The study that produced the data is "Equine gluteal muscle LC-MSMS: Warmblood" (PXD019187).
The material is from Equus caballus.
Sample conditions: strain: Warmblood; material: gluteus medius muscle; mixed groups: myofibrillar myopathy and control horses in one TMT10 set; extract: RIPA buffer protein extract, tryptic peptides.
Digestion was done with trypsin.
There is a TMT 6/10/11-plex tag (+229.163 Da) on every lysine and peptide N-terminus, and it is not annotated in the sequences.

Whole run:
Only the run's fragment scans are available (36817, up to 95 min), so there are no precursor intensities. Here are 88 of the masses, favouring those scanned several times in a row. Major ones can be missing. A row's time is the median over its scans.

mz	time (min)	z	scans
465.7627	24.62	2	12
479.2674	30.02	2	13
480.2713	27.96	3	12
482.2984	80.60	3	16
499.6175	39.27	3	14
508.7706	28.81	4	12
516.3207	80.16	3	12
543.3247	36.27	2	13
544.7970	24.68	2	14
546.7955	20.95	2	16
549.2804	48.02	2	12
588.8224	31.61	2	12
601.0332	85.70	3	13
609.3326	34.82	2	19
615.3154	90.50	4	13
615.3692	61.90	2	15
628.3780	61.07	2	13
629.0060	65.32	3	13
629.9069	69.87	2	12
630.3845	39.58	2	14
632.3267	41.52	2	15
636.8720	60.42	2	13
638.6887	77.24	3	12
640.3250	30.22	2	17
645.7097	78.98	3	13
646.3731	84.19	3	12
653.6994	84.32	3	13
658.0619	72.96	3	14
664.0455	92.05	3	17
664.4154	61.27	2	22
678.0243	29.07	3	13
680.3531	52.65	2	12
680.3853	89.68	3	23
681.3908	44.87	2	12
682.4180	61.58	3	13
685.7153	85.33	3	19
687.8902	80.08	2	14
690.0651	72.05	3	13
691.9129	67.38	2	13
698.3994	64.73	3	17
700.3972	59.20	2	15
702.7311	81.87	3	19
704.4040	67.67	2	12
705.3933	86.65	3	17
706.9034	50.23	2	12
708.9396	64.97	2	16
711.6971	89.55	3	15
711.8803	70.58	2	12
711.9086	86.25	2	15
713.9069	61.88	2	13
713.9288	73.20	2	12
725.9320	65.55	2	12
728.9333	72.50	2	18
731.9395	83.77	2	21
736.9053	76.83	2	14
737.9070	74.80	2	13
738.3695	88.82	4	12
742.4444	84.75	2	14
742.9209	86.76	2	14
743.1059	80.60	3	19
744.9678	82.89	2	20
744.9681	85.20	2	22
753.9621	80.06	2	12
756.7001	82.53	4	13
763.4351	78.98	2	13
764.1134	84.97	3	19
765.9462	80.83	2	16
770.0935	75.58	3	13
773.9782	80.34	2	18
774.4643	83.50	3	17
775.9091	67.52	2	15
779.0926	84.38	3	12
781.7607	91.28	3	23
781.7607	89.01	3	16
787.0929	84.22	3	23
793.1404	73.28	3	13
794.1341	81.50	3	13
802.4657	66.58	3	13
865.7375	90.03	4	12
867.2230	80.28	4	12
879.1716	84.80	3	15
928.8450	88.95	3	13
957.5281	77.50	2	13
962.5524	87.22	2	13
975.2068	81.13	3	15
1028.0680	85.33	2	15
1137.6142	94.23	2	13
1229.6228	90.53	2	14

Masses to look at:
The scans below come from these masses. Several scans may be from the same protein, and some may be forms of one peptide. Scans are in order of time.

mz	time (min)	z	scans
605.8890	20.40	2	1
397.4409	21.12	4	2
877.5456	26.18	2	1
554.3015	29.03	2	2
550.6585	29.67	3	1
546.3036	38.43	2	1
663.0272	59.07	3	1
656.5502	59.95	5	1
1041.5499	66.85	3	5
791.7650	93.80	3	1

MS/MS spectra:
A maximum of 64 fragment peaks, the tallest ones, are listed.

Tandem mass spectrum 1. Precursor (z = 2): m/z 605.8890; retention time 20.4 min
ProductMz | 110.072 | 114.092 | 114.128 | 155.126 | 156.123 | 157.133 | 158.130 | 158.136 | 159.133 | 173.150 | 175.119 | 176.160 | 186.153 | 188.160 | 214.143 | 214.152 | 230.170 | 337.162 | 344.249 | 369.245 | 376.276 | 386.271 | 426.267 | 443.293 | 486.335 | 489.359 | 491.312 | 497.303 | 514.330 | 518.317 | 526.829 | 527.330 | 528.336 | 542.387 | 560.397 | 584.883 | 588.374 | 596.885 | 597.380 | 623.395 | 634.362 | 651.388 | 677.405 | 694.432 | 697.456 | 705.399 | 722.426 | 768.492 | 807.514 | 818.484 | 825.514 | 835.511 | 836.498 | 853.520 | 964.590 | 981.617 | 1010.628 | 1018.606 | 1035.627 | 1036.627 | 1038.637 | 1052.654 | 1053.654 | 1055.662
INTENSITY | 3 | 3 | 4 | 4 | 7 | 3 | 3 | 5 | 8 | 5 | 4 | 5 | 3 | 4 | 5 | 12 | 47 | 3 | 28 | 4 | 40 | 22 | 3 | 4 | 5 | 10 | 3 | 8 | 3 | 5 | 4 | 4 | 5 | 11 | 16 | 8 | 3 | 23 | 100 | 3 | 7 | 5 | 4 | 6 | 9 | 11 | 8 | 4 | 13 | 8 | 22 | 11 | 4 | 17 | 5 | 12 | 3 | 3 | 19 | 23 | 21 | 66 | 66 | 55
Peptide candidates:
* RGAHAIK, 99%
Protein: Phosphoglycerate mutase (PGAM2, A0A9L0SBP2)
Fragment ions: {"376.276": "y1", "489.359": "y2", "560.397": "y3", "697.456": "y4", "768.492": "y5", "825.514": "y6", "386.271": "b1", "443.293": "b2", "514.330": "b3", "651.388": "b4", "722.426": "b5", "835.511": "b6", "542.387": "y3-H2O", "426.267": "b2-NH3", "497.303": "b3-NH3", "634.362": "b4-NH3", "705.399": "b5-NH3", "818.484": "b6-NH3", "486.335": "a3", "623.395": "a4", "694.432": "a5", "807.514": "a6", "596.885": "prec-H2O++", "597.380": "prec-NH3++", "337.162": "GAHA internal", "110.072": "imm. H", "230.170": "intact tag"}

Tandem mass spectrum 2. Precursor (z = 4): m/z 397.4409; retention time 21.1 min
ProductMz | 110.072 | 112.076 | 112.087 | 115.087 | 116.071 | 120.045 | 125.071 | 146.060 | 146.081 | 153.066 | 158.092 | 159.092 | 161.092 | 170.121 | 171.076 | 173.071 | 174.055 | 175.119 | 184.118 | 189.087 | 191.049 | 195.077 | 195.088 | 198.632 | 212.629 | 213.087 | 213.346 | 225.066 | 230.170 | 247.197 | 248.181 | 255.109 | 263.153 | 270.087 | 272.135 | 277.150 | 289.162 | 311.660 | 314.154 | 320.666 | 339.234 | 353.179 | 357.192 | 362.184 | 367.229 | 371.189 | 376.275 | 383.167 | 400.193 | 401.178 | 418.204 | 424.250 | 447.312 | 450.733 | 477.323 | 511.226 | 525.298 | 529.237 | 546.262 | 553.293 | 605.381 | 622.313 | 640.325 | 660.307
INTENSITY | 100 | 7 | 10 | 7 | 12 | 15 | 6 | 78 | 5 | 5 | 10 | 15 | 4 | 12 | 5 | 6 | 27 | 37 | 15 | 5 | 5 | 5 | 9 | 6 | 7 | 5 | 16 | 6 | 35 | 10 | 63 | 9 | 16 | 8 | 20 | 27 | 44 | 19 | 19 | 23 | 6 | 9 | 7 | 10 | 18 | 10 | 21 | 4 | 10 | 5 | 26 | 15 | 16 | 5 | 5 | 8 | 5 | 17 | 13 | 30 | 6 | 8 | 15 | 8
Peptide candidates:
* HGESTWNQENR, 99%
Protein: Phosphoglycerate mutase (PGAM2, A0A9L0SBP2)
Fragment ions: {"175.119": "y1", "289.162": "y2", "418.204": "y3", "546.262": "y4", "660.307": "y5", "367.229": "b1", "184.118": "b1++", "424.250": "b2", "212.629": "b2++", "553.293": "b3", "277.150": "b3++", "640.325": "b4", "320.666": "b4++", "371.189": "b5++", "158.092": "y1-NH3", "272.135": "y2-NH3", "400.193": "y3-H2O", "401.178": "y3-NH3", "529.237": "y4-NH3", "622.313": "b4-H2O", "311.660": "b4-H2O++", "362.184": "b5-H2O++", "339.234": "a1", "525.298": "a3", "161.092": "ST-CO internal", "171.076": "ST-H2O internal", "189.087": "ST internal", "110.072": "imm. H", "112.087": "imm. R-NH3", "159.092": "imm. W", "230.170": "intact tag"}

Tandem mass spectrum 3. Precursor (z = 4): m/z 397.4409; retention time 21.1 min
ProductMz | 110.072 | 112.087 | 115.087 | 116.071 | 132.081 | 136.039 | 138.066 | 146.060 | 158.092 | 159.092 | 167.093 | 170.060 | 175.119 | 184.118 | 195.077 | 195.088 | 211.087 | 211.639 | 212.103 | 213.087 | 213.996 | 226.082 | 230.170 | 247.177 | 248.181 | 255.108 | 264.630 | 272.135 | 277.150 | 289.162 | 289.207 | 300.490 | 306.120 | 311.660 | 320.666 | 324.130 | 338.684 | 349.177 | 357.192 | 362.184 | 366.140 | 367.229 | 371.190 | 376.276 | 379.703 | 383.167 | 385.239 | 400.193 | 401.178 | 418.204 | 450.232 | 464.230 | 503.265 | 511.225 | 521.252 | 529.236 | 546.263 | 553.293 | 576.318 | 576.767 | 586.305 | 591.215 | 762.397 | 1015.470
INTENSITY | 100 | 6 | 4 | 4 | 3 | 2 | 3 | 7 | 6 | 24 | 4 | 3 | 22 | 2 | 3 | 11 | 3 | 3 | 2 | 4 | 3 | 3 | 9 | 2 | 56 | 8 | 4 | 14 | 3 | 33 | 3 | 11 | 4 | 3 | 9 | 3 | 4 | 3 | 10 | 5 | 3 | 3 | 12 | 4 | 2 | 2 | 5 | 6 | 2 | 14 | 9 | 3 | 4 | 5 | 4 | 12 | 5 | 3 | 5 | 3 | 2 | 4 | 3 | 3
Same precursor as scan 2 and at about the same time. The peaks in common include scan 2's b3, b3++, b4++, b5++, y1, y2, y3 and y4.
Peptide candidates:
* HGESTWNQENR, 99%
Protein: Phosphoglycerate mutase (PGAM2, A0A9L0SBP2)
Fragment ions: {"175.119": "y1", "289.162": "y2", "418.204": "y3", "546.263": "y4", "367.229": "b1", "184.118": "b1++", "553.293": "b3", "277.150": "b3++", "320.666": "b4++", "371.190": "b5++", "464.230": "b6++", "521.252": "b7++", "158.092": "y1-NH3", "272.135": "y2-NH3", "400.193": "y3-H2O", "401.178": "y3-NH3", "529.236": "y4-NH3", "264.630": "y4-H2O++", "311.660": "b4-H2O++", "362.184": "b5-H2O++", "576.767": "b8-NH3++", "110.072": "imm. H", "112.087": "imm. R-NH3", "159.092": "imm. W", "230.170": "intact tag"}

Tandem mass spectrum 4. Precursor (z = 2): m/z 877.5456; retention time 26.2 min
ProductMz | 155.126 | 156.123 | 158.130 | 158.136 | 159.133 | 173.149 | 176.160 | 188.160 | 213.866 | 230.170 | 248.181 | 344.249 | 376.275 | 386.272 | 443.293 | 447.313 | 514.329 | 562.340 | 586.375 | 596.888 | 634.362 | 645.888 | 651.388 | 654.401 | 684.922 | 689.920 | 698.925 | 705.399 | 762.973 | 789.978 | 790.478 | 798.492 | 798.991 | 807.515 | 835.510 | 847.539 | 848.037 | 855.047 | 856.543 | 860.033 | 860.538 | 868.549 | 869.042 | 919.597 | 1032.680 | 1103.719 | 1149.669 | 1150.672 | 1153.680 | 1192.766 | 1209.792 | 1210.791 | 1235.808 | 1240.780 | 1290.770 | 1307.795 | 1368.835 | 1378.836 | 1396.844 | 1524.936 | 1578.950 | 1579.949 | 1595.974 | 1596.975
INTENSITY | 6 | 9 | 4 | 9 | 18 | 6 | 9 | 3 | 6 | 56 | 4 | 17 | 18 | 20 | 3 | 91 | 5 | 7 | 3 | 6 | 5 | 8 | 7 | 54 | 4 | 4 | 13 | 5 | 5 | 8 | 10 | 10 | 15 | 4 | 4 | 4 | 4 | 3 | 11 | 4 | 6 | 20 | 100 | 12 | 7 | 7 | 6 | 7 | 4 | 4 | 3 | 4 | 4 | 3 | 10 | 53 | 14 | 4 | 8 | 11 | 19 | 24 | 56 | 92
Relative to scan 1, the neutral mass is about 543.31 Da heavier. The peaks in common include scan 1's b1, b2, b3, b4, b6 and y1. Moved by the same mass: that scan's y2 to 1032.680 (y5 here), y3 to 1103.719 (y6 here), y4 to 1240.780 (y7 here), y6 to 1368.835 (y9 here).
Peptide candidates:
* RGAHAIKDAK, 99%
Protein: Phosphoglycerate mutase (PGAM2, A0A9L0SBP2)
Fragment ions: {"376.275": "y1", "447.313": "y2", "562.340": "y3", "919.597": "y4", "1032.680": "y5", "1103.719": "y6", "1240.780": "y7", "1368.835": "y9", "684.922": "y9++", "386.272": "b1", "443.293": "b2", "514.329": "b3", "651.388": "b4", "835.510": "b6", "1192.766": "b7", "596.888": "b7++", "1307.795": "b8", "654.401": "b8++", "1378.836": "b9", "689.920": "b9++", "634.362": "b4-NH3", "705.399": "b5-NH3", "1290.770": "b8-NH3", "645.888": "b8-NH3++", "807.515": "a6", "868.549": "prec-H2O++", "869.042": "prec-NH3++", "586.375": "IKD internal", "230.170": "intact tag"}

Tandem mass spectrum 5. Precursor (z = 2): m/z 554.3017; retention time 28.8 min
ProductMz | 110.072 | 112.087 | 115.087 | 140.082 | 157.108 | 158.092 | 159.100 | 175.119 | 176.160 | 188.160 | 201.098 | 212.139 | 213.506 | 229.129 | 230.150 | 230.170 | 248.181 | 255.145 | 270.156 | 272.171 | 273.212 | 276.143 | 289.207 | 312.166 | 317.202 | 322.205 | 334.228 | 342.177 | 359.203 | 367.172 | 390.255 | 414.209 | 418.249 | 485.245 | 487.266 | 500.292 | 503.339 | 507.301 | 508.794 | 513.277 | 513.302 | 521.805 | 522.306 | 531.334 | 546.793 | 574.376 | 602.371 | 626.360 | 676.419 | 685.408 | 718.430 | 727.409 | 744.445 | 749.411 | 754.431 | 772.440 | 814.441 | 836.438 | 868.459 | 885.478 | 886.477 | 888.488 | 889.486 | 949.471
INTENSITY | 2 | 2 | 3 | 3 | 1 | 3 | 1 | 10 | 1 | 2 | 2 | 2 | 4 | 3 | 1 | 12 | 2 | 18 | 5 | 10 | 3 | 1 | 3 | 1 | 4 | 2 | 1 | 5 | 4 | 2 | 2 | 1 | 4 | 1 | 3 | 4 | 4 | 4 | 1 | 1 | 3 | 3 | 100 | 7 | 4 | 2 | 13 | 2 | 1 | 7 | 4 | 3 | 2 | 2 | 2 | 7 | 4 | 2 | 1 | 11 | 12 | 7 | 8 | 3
Peptide candidates:
* STLAM(ox)SPR, 99%
Protein: Protein phosphatase 1 regulatory subunit 1A (PPP1R1A, A0A3Q2HRU2)
Fragment ions: {"175.119": "y1", "272.171": "y2", "359.203": "y3", "317.202": "b1", "418.249": "b2", "531.334": "b3", "602.371": "b4", "749.411": "b5", "836.438": "b6", "157.108": "y1-H2O", "158.092": "y1-NH3", "255.145": "y2-NH3", "342.177": "y3-NH3", "513.277": "y5-CH4SO", "626.360": "y6-CH4SO", "727.409": "y7-CH4SO", "685.408": "b5-CH4SO", "772.440": "b6-CH4SO", "289.207": "a1", "390.255": "a2", "503.339": "a3", "574.376": "a4", "522.306": "prec-CH4SO++", "112.087": "imm. R-NH3", "230.170": "intact tag"}

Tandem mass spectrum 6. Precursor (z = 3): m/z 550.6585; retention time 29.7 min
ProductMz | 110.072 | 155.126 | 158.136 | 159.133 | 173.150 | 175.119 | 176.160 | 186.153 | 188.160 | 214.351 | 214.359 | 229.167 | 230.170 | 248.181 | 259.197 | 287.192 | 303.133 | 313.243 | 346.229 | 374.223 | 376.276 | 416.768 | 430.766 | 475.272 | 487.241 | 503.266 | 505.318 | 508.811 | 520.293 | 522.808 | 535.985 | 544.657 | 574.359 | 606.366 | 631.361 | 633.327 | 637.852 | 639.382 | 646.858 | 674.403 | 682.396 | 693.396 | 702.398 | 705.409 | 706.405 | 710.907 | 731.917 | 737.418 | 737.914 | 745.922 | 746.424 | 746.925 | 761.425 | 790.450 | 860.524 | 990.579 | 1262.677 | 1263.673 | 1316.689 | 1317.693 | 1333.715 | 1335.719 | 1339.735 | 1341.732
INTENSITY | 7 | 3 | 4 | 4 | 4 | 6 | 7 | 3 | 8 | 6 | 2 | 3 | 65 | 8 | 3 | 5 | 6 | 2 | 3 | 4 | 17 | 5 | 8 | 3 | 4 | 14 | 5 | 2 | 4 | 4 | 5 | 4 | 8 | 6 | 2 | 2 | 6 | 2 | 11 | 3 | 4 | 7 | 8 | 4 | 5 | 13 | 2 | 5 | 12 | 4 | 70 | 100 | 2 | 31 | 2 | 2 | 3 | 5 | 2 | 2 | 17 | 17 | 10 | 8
Peptide candidates:
* GSEKPSTEK, 99%
Protein: Protein phosphatase 1 regulatory subunit 1A (PPP1R1A, A0A3Q2HRU2)
Fragment ions: {"376.276": "y1", "505.318": "y2", "606.366": "y3", "693.396": "y4", "790.450": "y5", "574.359": "y6++", "682.396": "y8++", "287.192": "b1", "374.223": "b2", "503.266": "b3", "860.524": "b4", "430.766": "b4++", "522.808": "b6++", "637.852": "b8++", "259.197": "a1", "346.229": "a2", "475.272": "a3", "544.657": "prec-H2O+++", "230.170": "intact tag"}

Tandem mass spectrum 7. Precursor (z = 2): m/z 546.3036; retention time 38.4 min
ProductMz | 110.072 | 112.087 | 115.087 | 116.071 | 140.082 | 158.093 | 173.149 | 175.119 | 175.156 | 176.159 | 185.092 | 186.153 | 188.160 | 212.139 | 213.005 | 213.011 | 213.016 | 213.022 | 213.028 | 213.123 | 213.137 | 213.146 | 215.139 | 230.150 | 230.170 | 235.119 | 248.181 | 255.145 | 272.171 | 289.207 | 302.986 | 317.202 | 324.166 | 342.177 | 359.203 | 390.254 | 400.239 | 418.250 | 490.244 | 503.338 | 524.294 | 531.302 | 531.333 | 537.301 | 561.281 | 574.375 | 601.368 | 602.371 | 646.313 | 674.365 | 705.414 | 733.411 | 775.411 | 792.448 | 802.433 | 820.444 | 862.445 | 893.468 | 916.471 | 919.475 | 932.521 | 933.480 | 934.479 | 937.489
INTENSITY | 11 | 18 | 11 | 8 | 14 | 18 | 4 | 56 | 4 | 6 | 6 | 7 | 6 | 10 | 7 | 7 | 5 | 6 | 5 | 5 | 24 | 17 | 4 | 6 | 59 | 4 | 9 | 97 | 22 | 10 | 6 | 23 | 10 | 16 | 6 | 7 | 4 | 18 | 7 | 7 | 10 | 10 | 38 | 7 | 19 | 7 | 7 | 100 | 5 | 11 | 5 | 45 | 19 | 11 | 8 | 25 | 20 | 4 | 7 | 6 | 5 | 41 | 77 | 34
Against scan 5, the neutral mass is about 16.00 Da lighter. Recurring here: that scan's b1, b2, b3, b4, y1, y2 and y3. Moved by the same mass: scan 5's b5 to 733.411, b6 to 820.444.
Peptide candidates:
* STLAMSPR, 99%
Protein: Protein phosphatase 1 regulatory subunit 1A (PPP1R1A, A0A3Q2HRU2)
Fragment ions: {"175.119": "y1", "272.171": "y2", "359.203": "y3", "490.244": "y4", "561.281": "y5", "674.365": "y6", "775.411": "y7", "317.202": "b1", "418.250": "b2", "531.333": "b3", "602.371": "b4", "733.411": "b5", "820.444": "b6", "158.093": "y1-NH3", "255.145": "y2-NH3", "342.177": "y3-NH3", "400.239": "b2-H2O", "802.433": "b6-H2O", "289.207": "a1", "390.254": "a2", "503.338": "a3", "574.375": "a4", "705.414": "a5", "792.448": "a6", "537.301": "prec-H2O++", "185.092": "SP internal", "215.139": "TL internal", "112.087": "imm. R-NH3", "230.170": "intact tag"}

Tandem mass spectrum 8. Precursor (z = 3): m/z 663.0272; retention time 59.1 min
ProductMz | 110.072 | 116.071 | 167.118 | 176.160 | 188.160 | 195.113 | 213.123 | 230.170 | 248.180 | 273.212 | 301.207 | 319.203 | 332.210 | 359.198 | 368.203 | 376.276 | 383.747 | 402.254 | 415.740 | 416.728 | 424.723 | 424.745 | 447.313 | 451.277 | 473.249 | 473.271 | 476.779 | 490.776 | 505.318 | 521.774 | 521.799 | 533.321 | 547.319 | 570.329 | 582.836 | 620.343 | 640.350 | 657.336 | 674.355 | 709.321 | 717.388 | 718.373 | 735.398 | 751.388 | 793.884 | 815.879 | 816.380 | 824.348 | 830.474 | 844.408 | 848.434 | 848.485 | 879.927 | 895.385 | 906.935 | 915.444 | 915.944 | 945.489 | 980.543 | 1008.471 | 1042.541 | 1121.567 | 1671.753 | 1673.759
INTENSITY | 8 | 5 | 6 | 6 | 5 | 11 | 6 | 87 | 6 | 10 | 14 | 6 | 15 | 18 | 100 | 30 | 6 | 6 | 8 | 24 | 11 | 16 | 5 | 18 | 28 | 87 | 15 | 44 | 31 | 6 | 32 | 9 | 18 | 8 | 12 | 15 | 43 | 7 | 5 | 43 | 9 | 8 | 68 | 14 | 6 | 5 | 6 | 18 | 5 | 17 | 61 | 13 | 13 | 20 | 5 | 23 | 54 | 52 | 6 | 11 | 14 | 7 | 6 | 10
Peptide candidates:
* RSFDIPPPPMDEK, 99%
Protein: Phosphoglycerate mutase (PGAM2, A0A9L0SBP2)
Fragment ions: {"376.276": "y1", "505.318": "y2", "620.343": "y3", "751.388": "y4", "848.434": "y5", "424.723": "y5++", "945.489": "y6", "473.249": "y6++", "1042.541": "y7", "521.774": "y7++", "735.398": "b4", "368.203": "b4++", "848.485": "b5", "424.745": "b5++", "473.271": "b6++", "521.799": "b7++", "570.329": "b8++", "717.388": "b4-H2O", "718.373": "b4-NH3", "359.198": "b4-H2O++", "830.474": "b5-H2O", "415.740": "b5-H2O++", "167.118": "PP-CO internal", "195.113": "PP internal", "230.170": "intact tag"}

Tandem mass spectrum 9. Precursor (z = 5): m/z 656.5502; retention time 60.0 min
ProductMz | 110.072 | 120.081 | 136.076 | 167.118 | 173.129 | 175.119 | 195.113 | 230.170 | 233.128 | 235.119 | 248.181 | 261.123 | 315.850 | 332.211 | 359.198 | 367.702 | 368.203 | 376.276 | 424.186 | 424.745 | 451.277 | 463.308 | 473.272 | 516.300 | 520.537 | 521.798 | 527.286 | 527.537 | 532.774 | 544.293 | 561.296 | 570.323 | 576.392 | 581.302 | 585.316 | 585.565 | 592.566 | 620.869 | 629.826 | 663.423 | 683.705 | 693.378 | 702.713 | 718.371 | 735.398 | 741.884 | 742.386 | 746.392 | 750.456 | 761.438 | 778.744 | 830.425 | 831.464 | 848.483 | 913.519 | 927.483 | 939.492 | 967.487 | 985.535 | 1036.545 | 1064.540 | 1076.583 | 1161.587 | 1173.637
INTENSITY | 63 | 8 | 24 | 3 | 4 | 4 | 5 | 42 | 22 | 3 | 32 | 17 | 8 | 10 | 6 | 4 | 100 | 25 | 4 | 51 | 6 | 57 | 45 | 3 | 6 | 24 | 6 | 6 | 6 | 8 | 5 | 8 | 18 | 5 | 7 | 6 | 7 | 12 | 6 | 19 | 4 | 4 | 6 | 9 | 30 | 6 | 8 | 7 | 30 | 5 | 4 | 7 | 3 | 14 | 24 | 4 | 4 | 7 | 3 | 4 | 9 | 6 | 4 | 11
Against scan 8, this peptide measures about 1291.65 Da heavier. Recurring here: that scan's b4, b4++, b5, b5++, b6++, b7++, b8++ and y1.
Peptide candidates:
* RSFDIPPPPMDEKHPYYSSISK, 99%
Protein: Phosphoglycerate mutase (PGAM2, A0A9L0SBP2)
Fragment ions: {"376.276": "y1", "463.308": "y2", "576.392": "y3", "663.423": "y4", "750.456": "y5", "913.519": "y6", "1076.583": "y7", "1173.637": "y8", "746.392": "y15+++", "778.744": "y16+++", "735.398": "b4", "368.203": "b4++", "848.483": "b5", "424.745": "b5++", "473.272": "b6++", "521.798": "b7++", "570.323": "b8++", "741.884": "b11++", "702.713": "b14+++", "939.492": "b20+++", "718.371": "b4-NH3", "359.198": "b4-H2O++", "831.464": "b5-NH3", "167.118": "PP-CO internal", "195.113": "PP internal", "233.128": "PY-CO internal", "235.119": "HP internal", "261.123": "PY internal", "424.186": "PYY internal", "830.425": "PMDEK internal", "927.483": "PPMDEK internal", "967.487": "PMDEKH internal", "110.072": "imm. H", "120.081": "imm. F", "136.076": "imm. Y", "230.170": "intact tag", "742.386": "b11++ iso1"}

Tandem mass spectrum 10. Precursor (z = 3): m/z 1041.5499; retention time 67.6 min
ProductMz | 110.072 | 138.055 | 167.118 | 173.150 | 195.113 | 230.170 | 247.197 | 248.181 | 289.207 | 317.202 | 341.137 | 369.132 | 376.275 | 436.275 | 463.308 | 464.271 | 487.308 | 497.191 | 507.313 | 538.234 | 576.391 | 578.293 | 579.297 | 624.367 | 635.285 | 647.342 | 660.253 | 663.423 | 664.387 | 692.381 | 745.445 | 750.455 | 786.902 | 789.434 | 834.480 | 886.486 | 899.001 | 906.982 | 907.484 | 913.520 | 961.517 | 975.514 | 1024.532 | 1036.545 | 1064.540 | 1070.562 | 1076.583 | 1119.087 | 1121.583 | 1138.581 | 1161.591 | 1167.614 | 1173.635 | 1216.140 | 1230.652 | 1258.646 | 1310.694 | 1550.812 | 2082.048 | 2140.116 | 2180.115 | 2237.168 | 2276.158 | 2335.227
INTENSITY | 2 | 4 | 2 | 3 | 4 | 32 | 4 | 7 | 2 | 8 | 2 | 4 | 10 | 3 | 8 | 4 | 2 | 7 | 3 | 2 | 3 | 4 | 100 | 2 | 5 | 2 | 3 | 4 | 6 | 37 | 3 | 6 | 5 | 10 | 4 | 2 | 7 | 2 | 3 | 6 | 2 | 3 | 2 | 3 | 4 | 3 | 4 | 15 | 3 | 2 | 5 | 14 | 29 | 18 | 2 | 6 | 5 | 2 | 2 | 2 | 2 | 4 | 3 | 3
Relative to scan 9, this peptide measures about 156.09 Da lighter. Recurring here: scan 9's y1, y2, y3, y4, y5, y6, y7 and y8. Shifted by that mass: that scan's b4 to 579.297 (b3 here), b5 to 692.381 (b4 here).
Peptide candidates:
* SFDIPPPPMDEKHPYYSSISK, 99%
Protein: Phosphoglycerate mutase (PGAM2, A0A9L0SBP2)
Fragment ions: {"376.275": "y1", "463.308": "y2", "576.391": "y3", "663.423": "y4", "750.455": "y5", "913.520": "y6", "1076.583": "y7", "1173.635": "y8", "1310.694": "y9", "834.480": "y10++", "899.001": "y11++", "2140.116": "y14", "1070.562": "y14++", "2237.168": "y15", "1119.087": "y15++", "1167.614": "y16++", "1216.140": "y17++", "317.202": "b1", "464.271": "b2", "579.297": "b3", "692.381": "b4", "789.434": "b5", "886.486": "b6", "906.982": "b12++", "975.514": "b13++", "647.342": "y9-NH3++", "289.207": "a1", "436.275": "a2", "664.387": "a4", "167.118": "PP-CO internal", "195.113": "PP internal", "487.308": "EK internal", "538.234": "PPPMD internal", "624.367": "EKH internal", "635.285": "PPPPMD internal", "110.072": "imm. H", "230.170": "intact tag", "907.484": "b12++ iso1"}

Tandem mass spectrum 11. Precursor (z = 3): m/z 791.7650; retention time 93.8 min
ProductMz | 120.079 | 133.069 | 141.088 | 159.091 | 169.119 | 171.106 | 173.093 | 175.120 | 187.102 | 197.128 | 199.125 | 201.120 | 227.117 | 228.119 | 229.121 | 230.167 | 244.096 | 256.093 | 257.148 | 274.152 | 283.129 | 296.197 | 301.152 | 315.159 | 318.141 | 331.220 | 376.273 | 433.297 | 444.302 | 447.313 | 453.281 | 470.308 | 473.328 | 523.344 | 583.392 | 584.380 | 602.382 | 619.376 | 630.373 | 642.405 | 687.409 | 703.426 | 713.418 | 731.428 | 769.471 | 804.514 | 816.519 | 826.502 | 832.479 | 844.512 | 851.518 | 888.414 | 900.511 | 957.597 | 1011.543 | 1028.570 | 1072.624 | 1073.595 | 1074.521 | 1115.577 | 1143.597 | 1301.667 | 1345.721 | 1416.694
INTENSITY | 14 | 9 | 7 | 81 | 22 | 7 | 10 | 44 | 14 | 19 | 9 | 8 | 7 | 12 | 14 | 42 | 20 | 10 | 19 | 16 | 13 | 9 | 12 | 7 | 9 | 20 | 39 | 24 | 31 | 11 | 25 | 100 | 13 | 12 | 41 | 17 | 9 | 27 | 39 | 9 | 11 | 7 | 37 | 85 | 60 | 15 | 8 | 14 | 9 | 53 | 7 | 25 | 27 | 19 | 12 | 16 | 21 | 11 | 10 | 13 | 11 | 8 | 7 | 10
Peptide candidates:
* TLWTILDGTDQMWLPVVR, 99%
Protein: Phosphoglycerate mutase (PGAM2, A0A9L0SBP2)
Fragment ions: {"175.120": "y1", "470.308": "y4", "583.392": "y5", "769.471": "y6", "900.511": "y7", "1028.570": "y8", "1143.597": "y9", "1301.667": "y11", "1416.694": "y12", "331.220": "b1", "444.302": "b2", "731.428": "b4", "844.512": "b5", "957.597": "b6", "1072.624": "b7", "1345.721": "b10", "453.281": "y4-NH3", "1011.543": "y8-NH3", "713.418": "b4-H2O", "826.502": "b5-H2O", "602.382": "a3", "703.426": "a4", "816.519": "a5", "197.128": "PV internal", "201.120": "LD-CO internal", "229.121": "LD internal", "244.096": "DQ internal", "296.197": "PVV internal", "159.091": "imm. W", "230.167": "intact tag"}

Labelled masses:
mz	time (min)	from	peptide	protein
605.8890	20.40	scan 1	RGAHAIK	PGAM2
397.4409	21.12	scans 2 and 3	HGESTWNQENR	PGAM2
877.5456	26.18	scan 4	RGAHAIKDAK	PGAM2
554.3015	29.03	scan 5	STLAM(ox)SPR	PPP1R1A
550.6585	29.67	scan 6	GSEKPSTEK	PPP1R1A
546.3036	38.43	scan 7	STLAMSPR	PPP1R1A
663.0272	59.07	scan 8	RSFDIPPPPMDEK	PGAM2
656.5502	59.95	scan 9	RSFDIPPPPMDEKHPYYSSISK	PGAM2
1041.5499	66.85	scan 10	SFDIPPPPMDEKHPYYSSISK	PGAM2
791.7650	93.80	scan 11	TLWTILDGTDQMWLPVVR	PGAM2

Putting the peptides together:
- Scans 1, 2, 3, 4, 8, 9, 10 and 11: 7 peptides of Phosphoglycerate mutase (PGAM2, A0A9L0SBP2). These scans cover residues 11-21, 40-49, 66-83 and 117-138 of its 253 residues.
- Scans 5, 6 and 7: 2 peptides of Protein phosphatase 1 regulatory subunit 1A (PPP1R1A, A0A3Q2HRU2). These scans cover residues 144-151 and 255-263 of its 279 residues.